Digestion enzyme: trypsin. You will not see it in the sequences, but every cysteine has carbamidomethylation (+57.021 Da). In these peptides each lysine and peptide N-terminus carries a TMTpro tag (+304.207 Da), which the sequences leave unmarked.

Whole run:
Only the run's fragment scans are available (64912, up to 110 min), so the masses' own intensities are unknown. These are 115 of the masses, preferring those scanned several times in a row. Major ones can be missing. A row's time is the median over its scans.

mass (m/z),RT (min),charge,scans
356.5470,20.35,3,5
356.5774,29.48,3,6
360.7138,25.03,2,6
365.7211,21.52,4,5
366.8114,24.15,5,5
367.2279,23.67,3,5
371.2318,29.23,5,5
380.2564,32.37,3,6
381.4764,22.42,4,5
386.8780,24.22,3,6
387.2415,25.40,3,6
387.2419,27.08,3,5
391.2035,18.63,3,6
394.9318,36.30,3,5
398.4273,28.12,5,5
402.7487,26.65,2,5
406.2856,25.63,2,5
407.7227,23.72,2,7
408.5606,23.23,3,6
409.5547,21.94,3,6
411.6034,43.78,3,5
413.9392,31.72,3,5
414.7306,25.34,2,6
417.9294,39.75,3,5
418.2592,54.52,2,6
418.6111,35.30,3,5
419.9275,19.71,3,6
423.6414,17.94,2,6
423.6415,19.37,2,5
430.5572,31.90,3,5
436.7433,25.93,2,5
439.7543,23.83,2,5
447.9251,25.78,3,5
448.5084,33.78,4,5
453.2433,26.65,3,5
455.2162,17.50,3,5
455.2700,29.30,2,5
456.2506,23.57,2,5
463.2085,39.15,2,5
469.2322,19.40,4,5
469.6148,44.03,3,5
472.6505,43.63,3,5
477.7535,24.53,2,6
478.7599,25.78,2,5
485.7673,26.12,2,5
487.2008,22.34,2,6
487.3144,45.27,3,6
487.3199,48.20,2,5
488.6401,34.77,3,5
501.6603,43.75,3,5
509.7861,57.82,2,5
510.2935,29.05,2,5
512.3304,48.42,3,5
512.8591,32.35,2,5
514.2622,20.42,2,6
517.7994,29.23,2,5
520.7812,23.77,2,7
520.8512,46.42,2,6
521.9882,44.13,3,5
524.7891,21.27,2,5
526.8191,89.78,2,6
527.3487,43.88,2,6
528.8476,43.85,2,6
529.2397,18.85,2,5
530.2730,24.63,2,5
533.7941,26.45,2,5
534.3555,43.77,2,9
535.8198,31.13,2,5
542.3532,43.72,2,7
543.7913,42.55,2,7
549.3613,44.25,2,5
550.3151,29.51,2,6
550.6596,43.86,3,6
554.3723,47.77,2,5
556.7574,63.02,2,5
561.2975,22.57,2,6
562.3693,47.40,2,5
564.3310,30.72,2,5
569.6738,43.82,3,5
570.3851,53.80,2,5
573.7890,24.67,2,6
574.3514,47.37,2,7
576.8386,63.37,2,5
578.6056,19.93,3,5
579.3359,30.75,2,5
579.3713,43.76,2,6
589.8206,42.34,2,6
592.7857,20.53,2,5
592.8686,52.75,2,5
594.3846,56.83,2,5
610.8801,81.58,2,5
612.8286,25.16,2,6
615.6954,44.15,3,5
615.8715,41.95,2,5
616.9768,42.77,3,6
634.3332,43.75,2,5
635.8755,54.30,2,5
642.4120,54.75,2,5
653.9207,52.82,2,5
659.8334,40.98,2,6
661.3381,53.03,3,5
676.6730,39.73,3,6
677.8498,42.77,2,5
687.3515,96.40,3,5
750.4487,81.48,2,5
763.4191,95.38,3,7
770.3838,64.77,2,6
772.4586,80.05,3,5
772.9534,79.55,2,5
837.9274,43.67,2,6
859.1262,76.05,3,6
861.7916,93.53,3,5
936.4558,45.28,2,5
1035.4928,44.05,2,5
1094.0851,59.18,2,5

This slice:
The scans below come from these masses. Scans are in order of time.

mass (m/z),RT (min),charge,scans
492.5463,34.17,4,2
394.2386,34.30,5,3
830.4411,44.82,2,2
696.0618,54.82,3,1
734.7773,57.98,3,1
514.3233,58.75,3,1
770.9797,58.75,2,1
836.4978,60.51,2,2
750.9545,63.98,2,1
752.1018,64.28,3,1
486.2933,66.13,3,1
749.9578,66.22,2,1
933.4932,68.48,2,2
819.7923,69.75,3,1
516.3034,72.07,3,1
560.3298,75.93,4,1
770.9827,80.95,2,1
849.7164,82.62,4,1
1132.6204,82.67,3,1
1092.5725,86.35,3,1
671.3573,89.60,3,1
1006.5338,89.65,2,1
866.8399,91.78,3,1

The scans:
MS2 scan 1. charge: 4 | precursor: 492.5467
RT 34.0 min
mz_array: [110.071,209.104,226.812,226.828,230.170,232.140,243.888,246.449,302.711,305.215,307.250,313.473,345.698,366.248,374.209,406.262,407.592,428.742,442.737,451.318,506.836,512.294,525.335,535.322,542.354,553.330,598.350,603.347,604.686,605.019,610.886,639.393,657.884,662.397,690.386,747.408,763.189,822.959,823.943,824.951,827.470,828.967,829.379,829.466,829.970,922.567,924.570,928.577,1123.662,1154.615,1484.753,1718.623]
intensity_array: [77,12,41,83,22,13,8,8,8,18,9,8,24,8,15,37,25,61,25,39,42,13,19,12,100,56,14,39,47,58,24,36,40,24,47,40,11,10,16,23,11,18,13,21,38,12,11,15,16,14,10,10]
Labelled peaks:
* 110.071 = H immonium
* 209.104 = HA internal
* 305.215 = intact tag
* 345.698 = b3(2+)
* 374.209 = b4(2+)
* 406.262 = b1
* 407.592 = y5(3+)
* 442.737 = b5(2+)
* 451.318 = y1
* 506.836 = y3(2+)
* 525.335 = a2
* 535.322 = b2-H2O
* 542.354 = y4(2+)
* 553.330 = b2
* 610.886 = y5(2+)
* 639.393 = y6(2+)
* 662.397 = a3
* 690.386 = b3
* 747.408 = b4
Possible peptides: {"TFHGHAEKK": "99%"}

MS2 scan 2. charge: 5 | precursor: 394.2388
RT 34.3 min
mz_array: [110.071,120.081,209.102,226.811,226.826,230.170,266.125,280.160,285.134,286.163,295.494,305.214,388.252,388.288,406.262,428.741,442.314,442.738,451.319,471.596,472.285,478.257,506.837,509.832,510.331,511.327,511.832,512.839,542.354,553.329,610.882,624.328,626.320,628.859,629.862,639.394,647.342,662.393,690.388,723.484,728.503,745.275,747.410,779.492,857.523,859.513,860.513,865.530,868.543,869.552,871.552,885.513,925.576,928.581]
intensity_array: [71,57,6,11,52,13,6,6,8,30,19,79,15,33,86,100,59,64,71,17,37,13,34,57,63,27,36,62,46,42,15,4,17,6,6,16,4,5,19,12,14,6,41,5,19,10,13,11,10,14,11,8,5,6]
Same neutral mass as scan 1, in a different charge state and at about the same time. Shared peaks include that scan's b3, b4, b5(2+), y1, y3(2+), y4(2+), y5(2+) and y6(2+).
Labelled peaks:
* 110.071 = H immonium
* 120.081 = F immonium
* 209.102 = HA internal
* 266.125 = GHA internal
* 285.134 = FH internal
* 295.494 = b5(3+)
* 305.214 = intact tag
* 406.262 = b1
* 442.314 = y2(2+)
* 442.738 = b5(2+)
* 451.319 = y1
* 472.285 = y7(3+)
* 478.257 = b6(2+)
* 506.837 = y3(2+)
* 542.354 = y4(2+)
* 553.329 = b2
* 610.882 = y5(2+)
* 639.394 = y6(2+)
* 662.393 = a3
* 690.388 = b3
* 747.410 = b4
Possible peptides: {"TFHGHAEKK": "99%"}

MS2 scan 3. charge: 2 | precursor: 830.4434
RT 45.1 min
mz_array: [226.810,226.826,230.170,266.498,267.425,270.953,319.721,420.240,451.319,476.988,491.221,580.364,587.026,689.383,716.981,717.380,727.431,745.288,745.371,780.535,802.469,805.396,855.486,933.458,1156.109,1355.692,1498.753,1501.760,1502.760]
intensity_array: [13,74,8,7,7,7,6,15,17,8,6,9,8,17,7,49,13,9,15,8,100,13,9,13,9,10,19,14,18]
Labelled peaks:
* 420.240 = b1
* 451.319 = y1
* 580.364 = y2
* 727.431 = y3
* 805.396 = b4
* 855.486 = y4
* 933.458 = b5
Possible peptides: {"DQQEQFEK": "99%"}

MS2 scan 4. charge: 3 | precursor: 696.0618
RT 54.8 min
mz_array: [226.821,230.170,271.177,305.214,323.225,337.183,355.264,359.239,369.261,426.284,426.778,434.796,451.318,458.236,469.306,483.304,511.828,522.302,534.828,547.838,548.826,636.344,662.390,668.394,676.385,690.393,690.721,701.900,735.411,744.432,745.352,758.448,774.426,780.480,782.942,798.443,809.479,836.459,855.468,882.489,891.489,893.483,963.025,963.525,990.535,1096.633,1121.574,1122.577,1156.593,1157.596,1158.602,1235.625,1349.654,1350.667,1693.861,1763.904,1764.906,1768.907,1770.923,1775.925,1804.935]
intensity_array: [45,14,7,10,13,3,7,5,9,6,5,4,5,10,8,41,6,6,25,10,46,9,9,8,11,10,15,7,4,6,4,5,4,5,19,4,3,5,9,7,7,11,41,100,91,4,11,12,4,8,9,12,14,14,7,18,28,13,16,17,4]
Labelled peaks:
* 271.177 = y2-NH3
* 305.214 = intact tag
* 359.239 = y3
* 369.261 = b1(2+)
* 426.284 = b2(2+)
* 483.304 = b3(2+)
* 522.302 = y4
* 548.826 = b4(2+)
* 636.344 = y5
* 676.385 = b7(2+)
* 690.393 = p-NH3(3+)
* 735.411 = y6
* 774.426 = b9-NH3(2+)
* 782.942 = b9(2+)
* 836.459 = y7
* 855.468 = b10-H2O(2+)
* 893.483 = y8
* 990.535 = y9
* 1096.633 = b4
* 1121.574 = y10
* 1122.577 = y10 iso1
* 1235.625 = y11
* 1349.654 = y12
* 1350.667 = y12 iso1
Possible peptides: {"KNNMPGTVNYALR": "99%"}

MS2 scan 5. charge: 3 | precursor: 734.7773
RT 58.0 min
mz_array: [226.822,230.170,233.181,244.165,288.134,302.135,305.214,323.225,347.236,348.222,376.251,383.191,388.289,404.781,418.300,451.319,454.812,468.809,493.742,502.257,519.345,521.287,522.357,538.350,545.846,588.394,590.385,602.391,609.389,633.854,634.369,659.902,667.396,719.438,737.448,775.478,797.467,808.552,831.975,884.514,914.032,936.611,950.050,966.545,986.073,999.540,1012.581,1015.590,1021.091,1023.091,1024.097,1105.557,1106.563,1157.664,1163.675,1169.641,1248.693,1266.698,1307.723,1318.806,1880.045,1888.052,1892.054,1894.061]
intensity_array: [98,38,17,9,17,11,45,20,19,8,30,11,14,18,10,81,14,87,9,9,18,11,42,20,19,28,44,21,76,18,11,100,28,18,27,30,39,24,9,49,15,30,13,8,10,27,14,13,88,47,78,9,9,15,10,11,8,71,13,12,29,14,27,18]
Labelled peaks:
* 305.214 = intact tag
* 376.251 = b1
* 383.191 = PGLD internal
* 404.781 = b2(2+)
* 451.319 = y1
* 468.809 = b3(2+)
* 522.357 = y2
* 545.846 = b5(2+)
* 602.391 = b6(2+)
* 609.389 = y3
* 633.854 = y9(2+)
* 659.902 = b7(2+)
* 719.438 = y4-H2O
* 737.448 = y4
* 797.467 = b9(2+)
* 808.552 = b2
* 831.975 = b10-H2O(2+)
* 884.514 = y5
* 914.032 = y11(2+)
* 936.611 = b3
* 999.540 = y6
* 1169.641 = y8
* 1248.693 = y9-H2O
* 1266.698 = y9
* 1318.806 = b7
Possible peptides: {"AKQPGLDFQSAK": "90%"}

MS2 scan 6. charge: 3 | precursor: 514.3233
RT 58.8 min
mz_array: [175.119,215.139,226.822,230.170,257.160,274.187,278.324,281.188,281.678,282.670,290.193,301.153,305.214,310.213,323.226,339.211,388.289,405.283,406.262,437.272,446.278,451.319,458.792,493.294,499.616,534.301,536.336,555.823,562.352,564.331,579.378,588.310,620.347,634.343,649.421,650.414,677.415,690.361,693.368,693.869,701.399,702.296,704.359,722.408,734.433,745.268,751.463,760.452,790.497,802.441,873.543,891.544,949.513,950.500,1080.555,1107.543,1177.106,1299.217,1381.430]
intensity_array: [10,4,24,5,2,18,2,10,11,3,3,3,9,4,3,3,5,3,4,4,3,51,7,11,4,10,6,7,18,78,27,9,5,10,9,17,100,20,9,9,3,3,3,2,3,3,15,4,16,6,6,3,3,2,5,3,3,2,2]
Labelled peaks:
* 215.139 = LT internal
* 281.678 = y2-NH3(2+)
* 290.193 = y2(2+)
* 301.153 = TAQ internal
* 305.214 = intact tag
* 406.262 = b1
* 451.319 = y1
* 493.294 = b2
* 536.336 = a3
* 562.352 = y2-NH3
* 564.331 = b3
* 579.378 = y2
* 649.421 = a4
* 650.414 = y3
* 677.415 = b4
* 734.433 = y4-NH3
* 751.463 = y4
* 790.497 = b5
* 873.543 = b6-H2O
* 891.544 = b6
Possible peptides: {"TSALLTAQK": "99%"}

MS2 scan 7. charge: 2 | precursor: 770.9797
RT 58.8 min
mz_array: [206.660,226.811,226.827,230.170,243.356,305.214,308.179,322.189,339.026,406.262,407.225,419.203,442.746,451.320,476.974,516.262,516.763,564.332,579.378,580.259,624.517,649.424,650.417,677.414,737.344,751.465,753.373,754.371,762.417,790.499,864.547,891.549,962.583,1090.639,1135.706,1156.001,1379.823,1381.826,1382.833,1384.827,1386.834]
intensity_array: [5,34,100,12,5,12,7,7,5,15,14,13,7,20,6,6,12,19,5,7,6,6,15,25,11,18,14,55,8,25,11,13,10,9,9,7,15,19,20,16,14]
The same neutral mass as scan 6, in a different charge state and at about the same time. Recurring here: scan 6's b3, b4, b5, b6, y1, y2, y3 and y4.
Labelled peaks:
* 305.214 = intact tag
* 406.262 = b1
* 451.320 = y1
* 564.332 = b3
* 579.378 = y2
* 649.424 = a4
* 650.417 = y3
* 677.414 = b4
* 751.465 = y4
* 790.499 = b5
* 864.547 = y5
* 891.549 = b6
* 962.583 = b7
* 1090.639 = b8
* 1135.706 = y8
Possible peptides: {"TSALLTAQK": "99%"}

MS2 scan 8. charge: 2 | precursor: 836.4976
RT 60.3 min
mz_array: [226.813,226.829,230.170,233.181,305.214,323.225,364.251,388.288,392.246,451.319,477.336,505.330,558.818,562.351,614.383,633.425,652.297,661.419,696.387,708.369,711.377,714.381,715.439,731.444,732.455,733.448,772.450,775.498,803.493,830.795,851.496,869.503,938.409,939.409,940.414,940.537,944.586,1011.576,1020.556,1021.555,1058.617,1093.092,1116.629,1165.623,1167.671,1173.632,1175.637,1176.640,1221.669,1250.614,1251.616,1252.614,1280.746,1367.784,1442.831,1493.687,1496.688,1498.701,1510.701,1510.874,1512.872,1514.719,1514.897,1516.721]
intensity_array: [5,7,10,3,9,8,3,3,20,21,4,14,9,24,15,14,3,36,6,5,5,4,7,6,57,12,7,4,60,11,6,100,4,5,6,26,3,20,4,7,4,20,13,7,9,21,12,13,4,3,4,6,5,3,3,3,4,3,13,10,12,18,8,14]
Labelled peaks:
* 305.214 = intact tag
* 364.251 = a1
* 392.246 = b1
* 451.319 = y1
* 477.336 = a2
* 505.330 = b2
* 562.351 = b3
* 614.383 = y2
* 633.425 = a4
* 661.419 = b4
* 732.455 = b5
* 772.450 = y4
* 775.498 = a6
* 803.493 = b6
* 851.496 = y5-H2O
* 869.503 = y5
* 940.537 = y6
* 1011.576 = y7
* 1058.617 = b9
* 1167.671 = y9
* 1221.669 = b10
* 1280.746 = y10
Possible peptides: {"SLGVAAPGTYK": "99%"}

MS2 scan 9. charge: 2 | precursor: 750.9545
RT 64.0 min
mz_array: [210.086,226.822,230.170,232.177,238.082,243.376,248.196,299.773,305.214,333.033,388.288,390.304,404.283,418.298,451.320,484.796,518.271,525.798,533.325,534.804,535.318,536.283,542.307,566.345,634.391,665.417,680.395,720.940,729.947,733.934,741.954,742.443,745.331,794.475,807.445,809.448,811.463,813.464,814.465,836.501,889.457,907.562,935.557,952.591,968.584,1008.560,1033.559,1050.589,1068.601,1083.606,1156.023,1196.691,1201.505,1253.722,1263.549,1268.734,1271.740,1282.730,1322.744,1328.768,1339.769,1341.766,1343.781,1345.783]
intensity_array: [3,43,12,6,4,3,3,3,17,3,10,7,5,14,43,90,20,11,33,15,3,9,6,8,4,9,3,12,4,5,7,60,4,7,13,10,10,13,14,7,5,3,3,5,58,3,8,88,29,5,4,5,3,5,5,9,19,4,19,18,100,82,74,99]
Labelled peaks:
* 305.214 = intact tag
* 390.304 = a1
* 418.298 = b1
* 451.320 = y1
* 484.796 = y5(2+)
* 518.271 = DFRV internal
* 525.798 = b6(2+)
* 533.325 = b2
* 542.307 = y6(2+)
* 566.345 = y2
* 665.417 = y3
* 680.395 = b3
* 741.954 = p-H2O(2+)
* 742.443 = p-NH3(2+)
* 836.501 = b4
* 907.562 = a5
* 935.557 = b5
* 968.584 = y5
* 1033.559 = b6-NH3
* 1050.589 = b6
* 1083.606 = y6
Possible peptides: {"LDFRVDK": "99%"}

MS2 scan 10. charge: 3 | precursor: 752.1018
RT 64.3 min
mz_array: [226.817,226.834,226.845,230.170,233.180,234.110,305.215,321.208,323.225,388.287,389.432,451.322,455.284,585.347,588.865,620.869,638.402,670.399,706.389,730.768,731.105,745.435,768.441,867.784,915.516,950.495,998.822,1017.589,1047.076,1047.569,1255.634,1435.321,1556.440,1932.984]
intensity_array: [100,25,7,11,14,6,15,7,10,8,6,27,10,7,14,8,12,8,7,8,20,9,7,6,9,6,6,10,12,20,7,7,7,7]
Labelled peaks:
* 305.215 = intact tag
* 451.322 = y1
* 455.284 = b3(2+)
* 585.347 = b5(2+)
* 620.869 = b6(2+)
* 670.399 = b7(2+)
* 730.768 = p-CH4SO(3+)
* 731.105 = p-CH4SO(3+) iso1
* 768.441 = y4
* 915.516 = y5
Possible peptides: {"GKDM(+15.99)IAVFETSK": "99%"}

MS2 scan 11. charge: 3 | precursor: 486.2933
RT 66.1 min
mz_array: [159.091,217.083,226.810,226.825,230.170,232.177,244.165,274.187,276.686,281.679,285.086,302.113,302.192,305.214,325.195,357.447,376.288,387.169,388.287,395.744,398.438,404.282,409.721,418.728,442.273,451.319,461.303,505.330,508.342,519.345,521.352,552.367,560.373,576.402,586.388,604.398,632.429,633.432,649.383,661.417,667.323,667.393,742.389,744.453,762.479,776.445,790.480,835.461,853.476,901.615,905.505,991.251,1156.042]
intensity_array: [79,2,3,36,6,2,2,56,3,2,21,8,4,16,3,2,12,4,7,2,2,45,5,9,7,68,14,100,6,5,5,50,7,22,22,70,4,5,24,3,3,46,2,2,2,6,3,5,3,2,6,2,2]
Labelled peaks:
* 159.091 = W immonium
* 217.083 = DT internal
* 276.686 = y2(2+)
* 302.113 = WD internal
* 305.214 = intact tag
* 325.195 = y3-H2O(2+)
* 376.288 = a1
* 404.282 = b1
* 418.728 = y4-NH3(2+)
* 451.319 = y1
* 505.330 = b2
* 552.367 = y2
* 576.402 = a3
* 586.388 = b3-H2O
* 604.398 = b3
* 649.383 = y3-H2O
* 667.393 = y3
* 762.479 = a4
* 790.480 = b4
* 835.461 = y4-H2O
* 853.476 = y4
* 905.505 = b5
Possible peptides: {"VTVWDTK": "99%"}

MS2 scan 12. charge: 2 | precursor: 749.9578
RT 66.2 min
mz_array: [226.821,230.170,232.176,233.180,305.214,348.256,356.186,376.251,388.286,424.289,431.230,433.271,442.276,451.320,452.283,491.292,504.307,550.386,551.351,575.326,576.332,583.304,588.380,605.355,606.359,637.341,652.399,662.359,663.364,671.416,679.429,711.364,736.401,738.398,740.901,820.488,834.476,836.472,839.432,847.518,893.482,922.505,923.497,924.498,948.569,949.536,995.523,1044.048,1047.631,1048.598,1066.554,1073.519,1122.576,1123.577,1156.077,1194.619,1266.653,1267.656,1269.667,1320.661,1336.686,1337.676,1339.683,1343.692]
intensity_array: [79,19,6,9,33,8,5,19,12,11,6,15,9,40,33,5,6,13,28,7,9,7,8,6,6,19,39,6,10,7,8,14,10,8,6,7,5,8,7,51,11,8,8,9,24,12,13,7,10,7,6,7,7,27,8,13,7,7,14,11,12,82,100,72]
Labelled peaks:
* 305.214 = intact tag
* 424.289 = a1
* 451.320 = y1
* 452.283 = b1
* 550.386 = y2
* 551.351 = b2
* 652.399 = b3
* 679.429 = y3
* 820.488 = b5
* 847.518 = y5
* 948.569 = y6
* 949.536 = b6
* 1047.631 = y7
* 1048.598 = b7
Possible peptides: {"FVTPAEVK": "99%"}
Looks chimeric with: AGATMVSPFVGR (2+, m/z 748.91): b2 433.271, b3 504.307, y5 575.326, b4 605.355, y6 662.359, b5 736.401

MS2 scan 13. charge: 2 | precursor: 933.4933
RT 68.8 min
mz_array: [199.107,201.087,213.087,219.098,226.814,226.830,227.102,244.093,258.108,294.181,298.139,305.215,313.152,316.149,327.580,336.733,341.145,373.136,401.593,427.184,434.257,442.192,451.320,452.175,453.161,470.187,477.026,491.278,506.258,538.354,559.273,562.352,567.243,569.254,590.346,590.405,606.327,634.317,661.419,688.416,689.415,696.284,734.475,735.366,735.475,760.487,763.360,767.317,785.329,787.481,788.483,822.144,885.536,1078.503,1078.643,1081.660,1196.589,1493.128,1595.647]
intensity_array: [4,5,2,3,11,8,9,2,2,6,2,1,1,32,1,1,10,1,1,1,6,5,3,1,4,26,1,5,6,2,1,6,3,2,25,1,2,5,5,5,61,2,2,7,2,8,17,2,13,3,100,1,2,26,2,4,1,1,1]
Labelled peaks:
* 199.107 = EP-CO internal
* 201.087 = y2-H2O
* 213.087 = PD internal
* 219.098 = y2
* 227.102 = EP internal
* 244.093 = DQ internal
* 258.108 = QE internal
* 294.181 = VPP internal
* 298.139 = y3-H2O
* 305.215 = intact tag
* 316.149 = y3
* 341.145 = PDQ internal
* 373.136 = DQE internal
* 427.184 = y4-H2O
* 434.257 = b1
* 470.187 = PDQE internal
* 491.278 = b2
* 506.258 = PPVPD internal
* 562.352 = a3
* 567.243 = PDQEP internal
* 590.346 = b3
* 634.317 = PPVPDQ internal
* 661.419 = a4
* 689.415 = b4
* 696.284 = PDQEPE internal
* 760.487 = a5
* 767.317 = y7-H2O
* 785.329 = y7
* 788.483 = b5
* 885.536 = b6
* 1078.503 = y10
* 1081.660 = b8
Possible peptides: {"EGVVVPPVPDQEPEA": "99%"}

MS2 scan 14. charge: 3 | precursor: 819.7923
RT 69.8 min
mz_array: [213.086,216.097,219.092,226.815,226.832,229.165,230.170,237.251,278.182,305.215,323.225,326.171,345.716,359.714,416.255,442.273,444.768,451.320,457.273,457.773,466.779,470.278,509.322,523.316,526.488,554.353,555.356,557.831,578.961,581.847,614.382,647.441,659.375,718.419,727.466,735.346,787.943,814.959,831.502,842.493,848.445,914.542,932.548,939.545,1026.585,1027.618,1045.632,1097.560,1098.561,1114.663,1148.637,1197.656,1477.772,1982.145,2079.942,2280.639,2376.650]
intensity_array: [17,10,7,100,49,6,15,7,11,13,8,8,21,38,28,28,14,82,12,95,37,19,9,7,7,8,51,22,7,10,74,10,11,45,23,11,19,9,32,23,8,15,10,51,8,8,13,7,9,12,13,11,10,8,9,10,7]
Labelled peaks:
* 213.086 = PD internal
* 216.097 = SQ internal
* 278.182 = b2(2+)
* 305.215 = intact tag
* 326.171 = PDI internal
* 359.714 = b3(2+)
* 416.255 = b4(2+)
* 442.273 = b1
* 451.320 = y1
* 457.773 = b5-H2O(2+)
* 466.779 = b5(2+)
* 470.278 = y5(2+)
* 523.316 = b6(2+)
* 555.356 = b2
* 557.831 = b7-H2O(2+)
* 614.382 = y2
* 659.375 = b9(2+)
* 718.419 = b3
* 727.466 = y3
* 831.502 = b4
* 842.493 = y4
* 914.542 = b5-H2O
* 932.548 = b5
* 939.545 = y5
* 1026.585 = y6
* 1027.618 = b6-H2O
* 1045.632 = b6
* 1114.663 = b7-H2O
Possible peptides: {"HIYLTISQGNSPDIYK": "99%"}

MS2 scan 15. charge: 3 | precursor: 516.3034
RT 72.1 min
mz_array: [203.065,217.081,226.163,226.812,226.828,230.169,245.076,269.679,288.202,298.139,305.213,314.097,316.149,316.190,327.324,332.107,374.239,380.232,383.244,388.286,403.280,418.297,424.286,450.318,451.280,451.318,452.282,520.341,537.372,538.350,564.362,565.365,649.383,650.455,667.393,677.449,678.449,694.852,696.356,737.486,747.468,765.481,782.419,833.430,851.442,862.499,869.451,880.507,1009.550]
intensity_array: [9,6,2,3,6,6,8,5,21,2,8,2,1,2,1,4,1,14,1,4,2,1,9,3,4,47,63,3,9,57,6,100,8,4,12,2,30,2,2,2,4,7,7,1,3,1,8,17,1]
Labelled peaks:
* 203.065 = SD internal
* 217.081 = ES internal
* 226.163 = y1(2+)
* 245.076 = DE internal
* 269.679 = y2(2+)
* 298.139 = LSD-H2O internal
* 305.213 = intact tag
* 314.097 = SDE-H2O internal
* 316.149 = LSD internal
* 332.107 = SDE internal
* 424.286 = a1
* 451.318 = y1
* 452.282 = b1
* 520.341 = y2-H2O
* 537.372 = a2
* 538.350 = y2
* 565.365 = b2
* 649.383 = y3-H2O
* 650.455 = a3
* 667.393 = y3
* 678.449 = b3
* 737.486 = a4
* 747.468 = b4-H2O
* 765.481 = b4
* 782.419 = y4
* 851.442 = y5-H2O
* 862.499 = b5-H2O
* 869.451 = y5
* 880.507 = b5
* 1009.550 = b6
Possible peptides: {"FLLSDESK": "99%"}

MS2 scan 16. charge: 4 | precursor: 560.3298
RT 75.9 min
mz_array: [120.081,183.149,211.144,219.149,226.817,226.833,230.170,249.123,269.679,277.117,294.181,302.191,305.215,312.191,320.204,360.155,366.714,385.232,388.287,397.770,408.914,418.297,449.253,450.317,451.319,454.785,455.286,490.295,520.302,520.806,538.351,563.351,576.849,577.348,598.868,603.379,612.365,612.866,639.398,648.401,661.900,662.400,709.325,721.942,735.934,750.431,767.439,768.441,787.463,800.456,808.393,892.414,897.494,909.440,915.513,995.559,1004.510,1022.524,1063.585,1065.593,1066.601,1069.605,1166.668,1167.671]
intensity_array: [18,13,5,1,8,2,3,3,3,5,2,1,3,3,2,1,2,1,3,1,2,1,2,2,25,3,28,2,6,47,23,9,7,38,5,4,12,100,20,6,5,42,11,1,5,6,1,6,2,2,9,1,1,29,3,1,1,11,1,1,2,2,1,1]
Against scan 10, the neutral mass is about 15.99 Da lighter. The peaks in common include scan 10's b3(2+), y1, y4 and y5. Moved by the same mass, divided by the ion's charge: scan 10's b5(2+) to 577.348, b6(2+) to 612.866, b7(2+) to 662.400.
Labelled peaks:
* 120.081 = F immonium
* 249.123 = FE-CO internal
* 269.679 = y2(2+)
* 277.117 = FE internal
* 305.215 = intact tag
* 320.204 = y3(2+)
* 397.770 = b2(2+)
* 449.253 = y5-H2O(2+)
* 451.319 = y1
* 455.286 = b3(2+)
* 520.806 = b4(2+)
* 538.351 = y2
* 577.348 = b5(2+)
* 612.866 = b6(2+)
* 639.398 = y3
* 662.400 = b7(2+)
* 735.934 = b8(2+)
* 750.431 = y4-H2O
* 768.441 = y4
* 800.456 = b9(2+)
* 897.494 = y5-H2O
* 915.513 = y5
Possible peptides: {"GKDMIAVFETSK": "99%"}

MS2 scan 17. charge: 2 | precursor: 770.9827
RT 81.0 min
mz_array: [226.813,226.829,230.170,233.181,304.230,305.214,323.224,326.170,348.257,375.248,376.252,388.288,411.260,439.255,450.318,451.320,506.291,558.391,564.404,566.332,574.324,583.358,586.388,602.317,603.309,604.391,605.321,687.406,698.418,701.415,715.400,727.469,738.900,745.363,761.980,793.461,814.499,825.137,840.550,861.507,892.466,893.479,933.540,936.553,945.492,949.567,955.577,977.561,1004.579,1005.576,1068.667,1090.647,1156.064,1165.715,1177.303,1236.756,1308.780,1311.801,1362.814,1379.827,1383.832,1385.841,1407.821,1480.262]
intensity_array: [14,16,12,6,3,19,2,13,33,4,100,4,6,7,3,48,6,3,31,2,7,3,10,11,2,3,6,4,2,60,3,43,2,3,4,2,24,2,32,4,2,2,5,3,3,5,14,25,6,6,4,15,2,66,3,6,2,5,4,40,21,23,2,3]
Labelled peaks:
* 305.214 = intact tag
* 326.170 = PLD internal
* 348.257 = a1
* 376.252 = b1
* 439.255 = PLDI internal
* 451.320 = y1
* 558.391 = a3
* 564.404 = y2
* 583.358 = y7(2+)
* 586.388 = b3
* 602.317 = PLDIY internal
* 701.415 = b4
* 715.400 = PLDIYL internal
* 727.469 = y3
* 761.980 = p-H2O(2+)
* 814.499 = b5
* 840.550 = y4
* 949.567 = a6
* 955.577 = y5
* 977.561 = b6
* 1068.667 = y6
* 1090.647 = b7
* 1165.715 = y7
Possible peptides: {"APLDIYLK": "99%"}

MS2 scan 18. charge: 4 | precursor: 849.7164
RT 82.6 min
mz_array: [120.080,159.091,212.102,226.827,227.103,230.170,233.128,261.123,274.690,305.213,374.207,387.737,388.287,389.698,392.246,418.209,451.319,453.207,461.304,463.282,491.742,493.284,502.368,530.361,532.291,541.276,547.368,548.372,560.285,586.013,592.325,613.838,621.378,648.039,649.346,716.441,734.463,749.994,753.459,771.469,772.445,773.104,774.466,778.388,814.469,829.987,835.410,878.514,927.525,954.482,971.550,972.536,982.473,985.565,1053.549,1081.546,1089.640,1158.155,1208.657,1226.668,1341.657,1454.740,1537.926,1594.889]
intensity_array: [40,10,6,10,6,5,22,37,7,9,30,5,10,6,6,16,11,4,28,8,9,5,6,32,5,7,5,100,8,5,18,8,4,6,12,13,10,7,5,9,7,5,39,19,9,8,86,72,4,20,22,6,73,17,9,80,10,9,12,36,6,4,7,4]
Labelled peaks:
* 120.080 = F immonium
* 159.091 = W immonium
* 212.102 = PN internal
* 227.103 = PE internal
* 233.128 = PY-CO internal
* 261.123 = PY internal
* 274.690 = y2(2+)
* 305.213 = intact tag
* 374.207 = PYL internal
* 387.737 = y4(2+)
* 392.246 = b1
* 451.319 = y1
* 453.207 = PGSPN internal
* 463.282 = b2
* 493.284 = y6(2+)
* 530.361 = y2-H2O
* 548.372 = y2
* 560.285 = PYLW internal
* 586.013 = y11(3+)
* 592.325 = b3
* 613.838 = y9(2+)
* 648.039 = y12(3+)
* 649.346 = b4
* 716.441 = WPK internal
* 771.469 = PKPGS internal
* 772.445 = y15(3+)
* 774.466 = y4
* 778.388 = b5
* 829.987 = y10(2+)
* 835.410 = b6
* 878.514 = y11(2+)
* 954.482 = a7
* 971.550 = y12(2+)
* 982.473 = b7
* 985.565 = y6
* 1053.549 = a8
* 1081.546 = b8
* 1089.640 = PYLWPK internal
* 1158.155 = y15(2+)
* 1208.657 = y9-H2O
* 1226.668 = y9
* 1341.657 = b10
* 1454.740 = b11
Possible peptides: {"SAEGEGFVPYLWPKPGSPNPEPK": "99%"}

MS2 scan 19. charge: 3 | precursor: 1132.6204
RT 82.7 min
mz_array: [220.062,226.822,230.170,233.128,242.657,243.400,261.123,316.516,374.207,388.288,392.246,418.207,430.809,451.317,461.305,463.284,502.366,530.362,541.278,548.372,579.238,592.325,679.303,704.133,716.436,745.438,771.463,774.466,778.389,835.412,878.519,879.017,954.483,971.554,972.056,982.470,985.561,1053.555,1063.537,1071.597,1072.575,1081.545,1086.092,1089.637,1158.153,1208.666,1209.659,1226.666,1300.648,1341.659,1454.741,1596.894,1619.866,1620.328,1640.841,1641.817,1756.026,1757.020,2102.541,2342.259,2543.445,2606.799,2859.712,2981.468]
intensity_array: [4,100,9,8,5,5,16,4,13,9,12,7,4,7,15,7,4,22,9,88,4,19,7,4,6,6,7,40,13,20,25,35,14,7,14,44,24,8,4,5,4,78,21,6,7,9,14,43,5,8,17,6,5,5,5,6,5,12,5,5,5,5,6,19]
Same neutral mass as scan 18, in a different charge state and at about the same time. The peaks in common include that scan's y1, y2, y4, y6, y9, y11(2+), y12(2+) and y15(2+).
Labelled peaks:
* 233.128 = PY-CO internal
* 261.123 = PY internal
* 374.207 = PYL internal
* 392.246 = b1
* 451.317 = y1
* 463.284 = b2
* 530.362 = y2-H2O
* 548.372 = y2
* 592.325 = b3
* 716.436 = WPK internal
* 771.463 = PKPGS internal
* 774.466 = y4
* 778.389 = b5
* 835.412 = b6
* 878.519 = y11(2+)
* 879.017 = y11(2+) iso1
* 954.483 = a7
* 971.554 = y12(2+)
* 972.056 = y12(2+) iso1
* 982.470 = b7
* 985.561 = y6
* 1053.555 = a8
* 1063.537 = b8-H2O
* 1081.545 = b8
* 1089.637 = PYLWPK internal
* 1158.153 = y15(2+)
* 1208.666 = y9-H2O
* 1209.659 = y9-H2O iso1
* 1226.666 = y9
* 1341.659 = b10
* 1454.741 = b11
* 1640.841 = b12
* 1756.026 = y11
* 2543.445 = y17-H2O
Possible peptides: {"SAEGEGFVPYLWPKPGSPNPEPK": "99%"}

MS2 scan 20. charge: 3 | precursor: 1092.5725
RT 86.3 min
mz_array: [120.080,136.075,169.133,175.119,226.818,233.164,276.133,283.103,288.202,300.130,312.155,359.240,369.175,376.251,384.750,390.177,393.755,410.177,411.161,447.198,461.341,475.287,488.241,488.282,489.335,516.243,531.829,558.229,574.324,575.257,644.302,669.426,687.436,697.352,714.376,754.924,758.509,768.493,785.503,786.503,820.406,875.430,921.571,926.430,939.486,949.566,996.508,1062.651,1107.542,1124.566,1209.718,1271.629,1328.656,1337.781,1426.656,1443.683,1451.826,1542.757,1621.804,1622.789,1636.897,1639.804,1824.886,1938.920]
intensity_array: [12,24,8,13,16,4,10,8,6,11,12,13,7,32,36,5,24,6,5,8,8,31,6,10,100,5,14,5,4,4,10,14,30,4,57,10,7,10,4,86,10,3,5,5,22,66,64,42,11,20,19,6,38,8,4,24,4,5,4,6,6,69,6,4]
Labelled peaks:
* 120.080 = F immonium
* 136.075 = Y immonium
* 175.119 = y1
* 276.133 = FQ internal
* 288.202 = y2
* 300.130 = QNG internal
* 312.155 = PVD internal
* 359.240 = y3
* 369.175 = PVDG internal
* 376.251 = b1
* 390.177 = FQN internal
* 447.198 = FQNG internal
* 461.341 = a2
* 488.282 = y4
* 489.335 = b2
* 516.243 = PVDGF internal
* 574.324 = PTVYL internal
* 644.302 = PVDGFQ internal
* 669.426 = b4-H2O
* 687.436 = b4
* 697.352 = y6-NH3
* 714.376 = y6
* 758.509 = a5
* 768.493 = b5-H2O
* 786.503 = b5
* 820.406 = y15(2+)
* 875.430 = y16-H2O(2+)
* 921.571 = a6
* 939.486 = y8
* 949.566 = b6
* 996.508 = y9
* 1062.651 = b7
* 1124.566 = y10
* 1209.718 = b8
* 1271.629 = y11
* 1328.656 = y12
* 1337.781 = b9
* 1426.656 = y13-NH3
* 1443.683 = y13
* 1451.826 = b10
* 1542.757 = y14
* 1621.804 = y15-H2O
* 1622.789 = y15-NH3
* 1636.897 = b12
* 1639.804 = y15
* 1824.886 = y17
* 1938.920 = y18
Possible peptides: {"AIPTVYLFQNGQPVDGFQGPQPEEAIR": "99%"}

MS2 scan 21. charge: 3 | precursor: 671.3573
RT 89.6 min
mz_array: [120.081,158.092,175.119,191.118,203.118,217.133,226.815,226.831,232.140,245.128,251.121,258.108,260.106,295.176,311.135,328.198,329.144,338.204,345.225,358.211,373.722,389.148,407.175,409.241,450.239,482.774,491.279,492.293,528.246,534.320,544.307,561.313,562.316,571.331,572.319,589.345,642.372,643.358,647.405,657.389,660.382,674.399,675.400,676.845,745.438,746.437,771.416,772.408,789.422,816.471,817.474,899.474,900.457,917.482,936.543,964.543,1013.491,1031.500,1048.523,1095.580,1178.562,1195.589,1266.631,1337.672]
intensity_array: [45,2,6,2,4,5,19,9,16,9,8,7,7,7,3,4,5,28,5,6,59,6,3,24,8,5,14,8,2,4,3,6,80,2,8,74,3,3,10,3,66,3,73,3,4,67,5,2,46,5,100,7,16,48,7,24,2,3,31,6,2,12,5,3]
Labelled peaks:
* 120.081 = F immonium
* 158.092 = y1-NH3
* 175.119 = y1
* 217.133 = PF-CO internal
* 232.140 = y2
* 245.128 = PF internal
* 258.108 = QE internal
* 260.106 = MQ internal
* 295.176 = y5(2+)
* 311.135 = QEA-H2O internal
* 328.198 = y3-NH3
* 329.144 = QEA internal
* 345.225 = y3
* 358.211 = PFI internal
* 389.148 = MQE internal
* 407.175 = FMQ internal
* 450.239 = y8-H2O(2+)
* 491.279 = b2
* 492.293 = y4
* 534.320 = a3
* 544.307 = b3-H2O
* 562.316 = b3
* 572.319 = y5-NH3
* 589.345 = y5
* 643.358 = y6-NH3
* 647.405 = a4
* 657.389 = b4-H2O
* 660.382 = y6
* 675.400 = b4
* 746.437 = b5
* 771.416 = y7-H2O
* 789.422 = y7
* 817.474 = b6
* 899.474 = y8-H2O
* 900.457 = y8-NH3
* 917.482 = y8
* 936.543 = a7
* 964.543 = b7
* 1031.500 = y9-NH3
* 1048.523 = y9
* 1095.580 = b8
* 1178.562 = y10-NH3
* 1195.589 = y10
* 1266.631 = y11
* 1337.672 = y12
Possible peptides: {"GEAIAAFMQEAPFIGR": "99%"}

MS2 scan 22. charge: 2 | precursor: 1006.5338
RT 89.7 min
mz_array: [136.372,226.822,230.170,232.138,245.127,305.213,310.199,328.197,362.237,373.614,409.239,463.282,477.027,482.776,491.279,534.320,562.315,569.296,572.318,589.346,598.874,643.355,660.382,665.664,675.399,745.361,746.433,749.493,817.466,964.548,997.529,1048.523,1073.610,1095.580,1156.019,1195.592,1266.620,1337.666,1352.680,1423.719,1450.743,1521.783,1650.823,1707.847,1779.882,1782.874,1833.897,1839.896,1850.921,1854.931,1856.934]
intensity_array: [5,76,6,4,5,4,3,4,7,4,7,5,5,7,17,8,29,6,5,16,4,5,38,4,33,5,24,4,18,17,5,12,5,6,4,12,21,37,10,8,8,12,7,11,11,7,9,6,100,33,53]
Same neutral mass as scan 21, in a different charge state and at about the same time. Recurring here: scan 21's b8, y2, y5, y6, y9, y10, y11 and y12.
Labelled peaks:
* 232.138 = y2
* 245.127 = PF internal
* 305.213 = intact tag
* 328.197 = y3-NH3
* 362.237 = b1
* 463.282 = a2
* 491.279 = b2
* 534.320 = a3
* 562.315 = b3
* 572.318 = y5-NH3
* 589.346 = y5
* 643.355 = y6-NH3
* 660.382 = y6
* 675.399 = b4
* 746.433 = b5
* 817.466 = b6
* 964.548 = b7
* 997.529 = p-H2O(2+)
* 1048.523 = y9
* 1095.580 = b8
* 1195.592 = y10
* 1266.620 = y11
* 1337.666 = y12
* 1352.680 = b10
* 1423.719 = b11
* 1450.743 = y13
* 1521.783 = y14
* 1650.823 = y15
Possible peptides: {"GEAIAAFMQEAPFIGR": "99%"}

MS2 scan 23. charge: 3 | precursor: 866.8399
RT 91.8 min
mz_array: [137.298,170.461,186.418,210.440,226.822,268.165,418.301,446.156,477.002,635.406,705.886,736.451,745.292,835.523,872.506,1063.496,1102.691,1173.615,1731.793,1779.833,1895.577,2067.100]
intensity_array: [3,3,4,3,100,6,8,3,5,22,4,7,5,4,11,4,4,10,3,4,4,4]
Labelled peaks:
* 268.165 = PAV internal
* 418.301 = b1
* 635.406 = y3
* 736.451 = y4
* 835.523 = y5
* 872.506 = b5
* 1102.691 = y8
* 1173.615 = b7
Possible peptides: {"LPVEEWDIPLPAVVTPSK": "90%"}

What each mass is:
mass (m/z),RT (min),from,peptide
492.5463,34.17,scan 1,TFHGHAEKK
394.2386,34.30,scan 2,TFHGHAEKK
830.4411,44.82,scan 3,DQQEQFEK
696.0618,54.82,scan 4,KNNMPGTVNYALR
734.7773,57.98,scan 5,AKQPGLDFQSAK
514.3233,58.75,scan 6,TSALLTAQK
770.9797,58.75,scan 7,TSALLTAQK
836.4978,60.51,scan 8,SLGVAAPGTYK
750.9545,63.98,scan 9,LDFRVDK
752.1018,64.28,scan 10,GKDM(+15.99)IAVFETSK
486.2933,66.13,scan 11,VTVWDTK
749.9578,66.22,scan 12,FVTPAEVK
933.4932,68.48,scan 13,EGVVVPPVPDQEPEA
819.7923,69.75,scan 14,HIYLTISQGNSPDIYK
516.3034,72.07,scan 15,FLLSDESK
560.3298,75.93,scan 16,GKDMIAVFETSK
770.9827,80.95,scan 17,APLDIYLK
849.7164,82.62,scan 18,SAEGEGFVPYLWPKPGSPNPEPK
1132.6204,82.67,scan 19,SAEGEGFVPYLWPKPGSPNPEPK
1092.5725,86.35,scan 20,AIPTVYLFQNGQPVDGFQGPQPEEAIR
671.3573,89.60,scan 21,GEAIAAFMQEAPFIGR
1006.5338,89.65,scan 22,GEAIAAFMQEAPFIGR
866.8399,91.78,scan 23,LPVEEWDIPLPAVVTPSK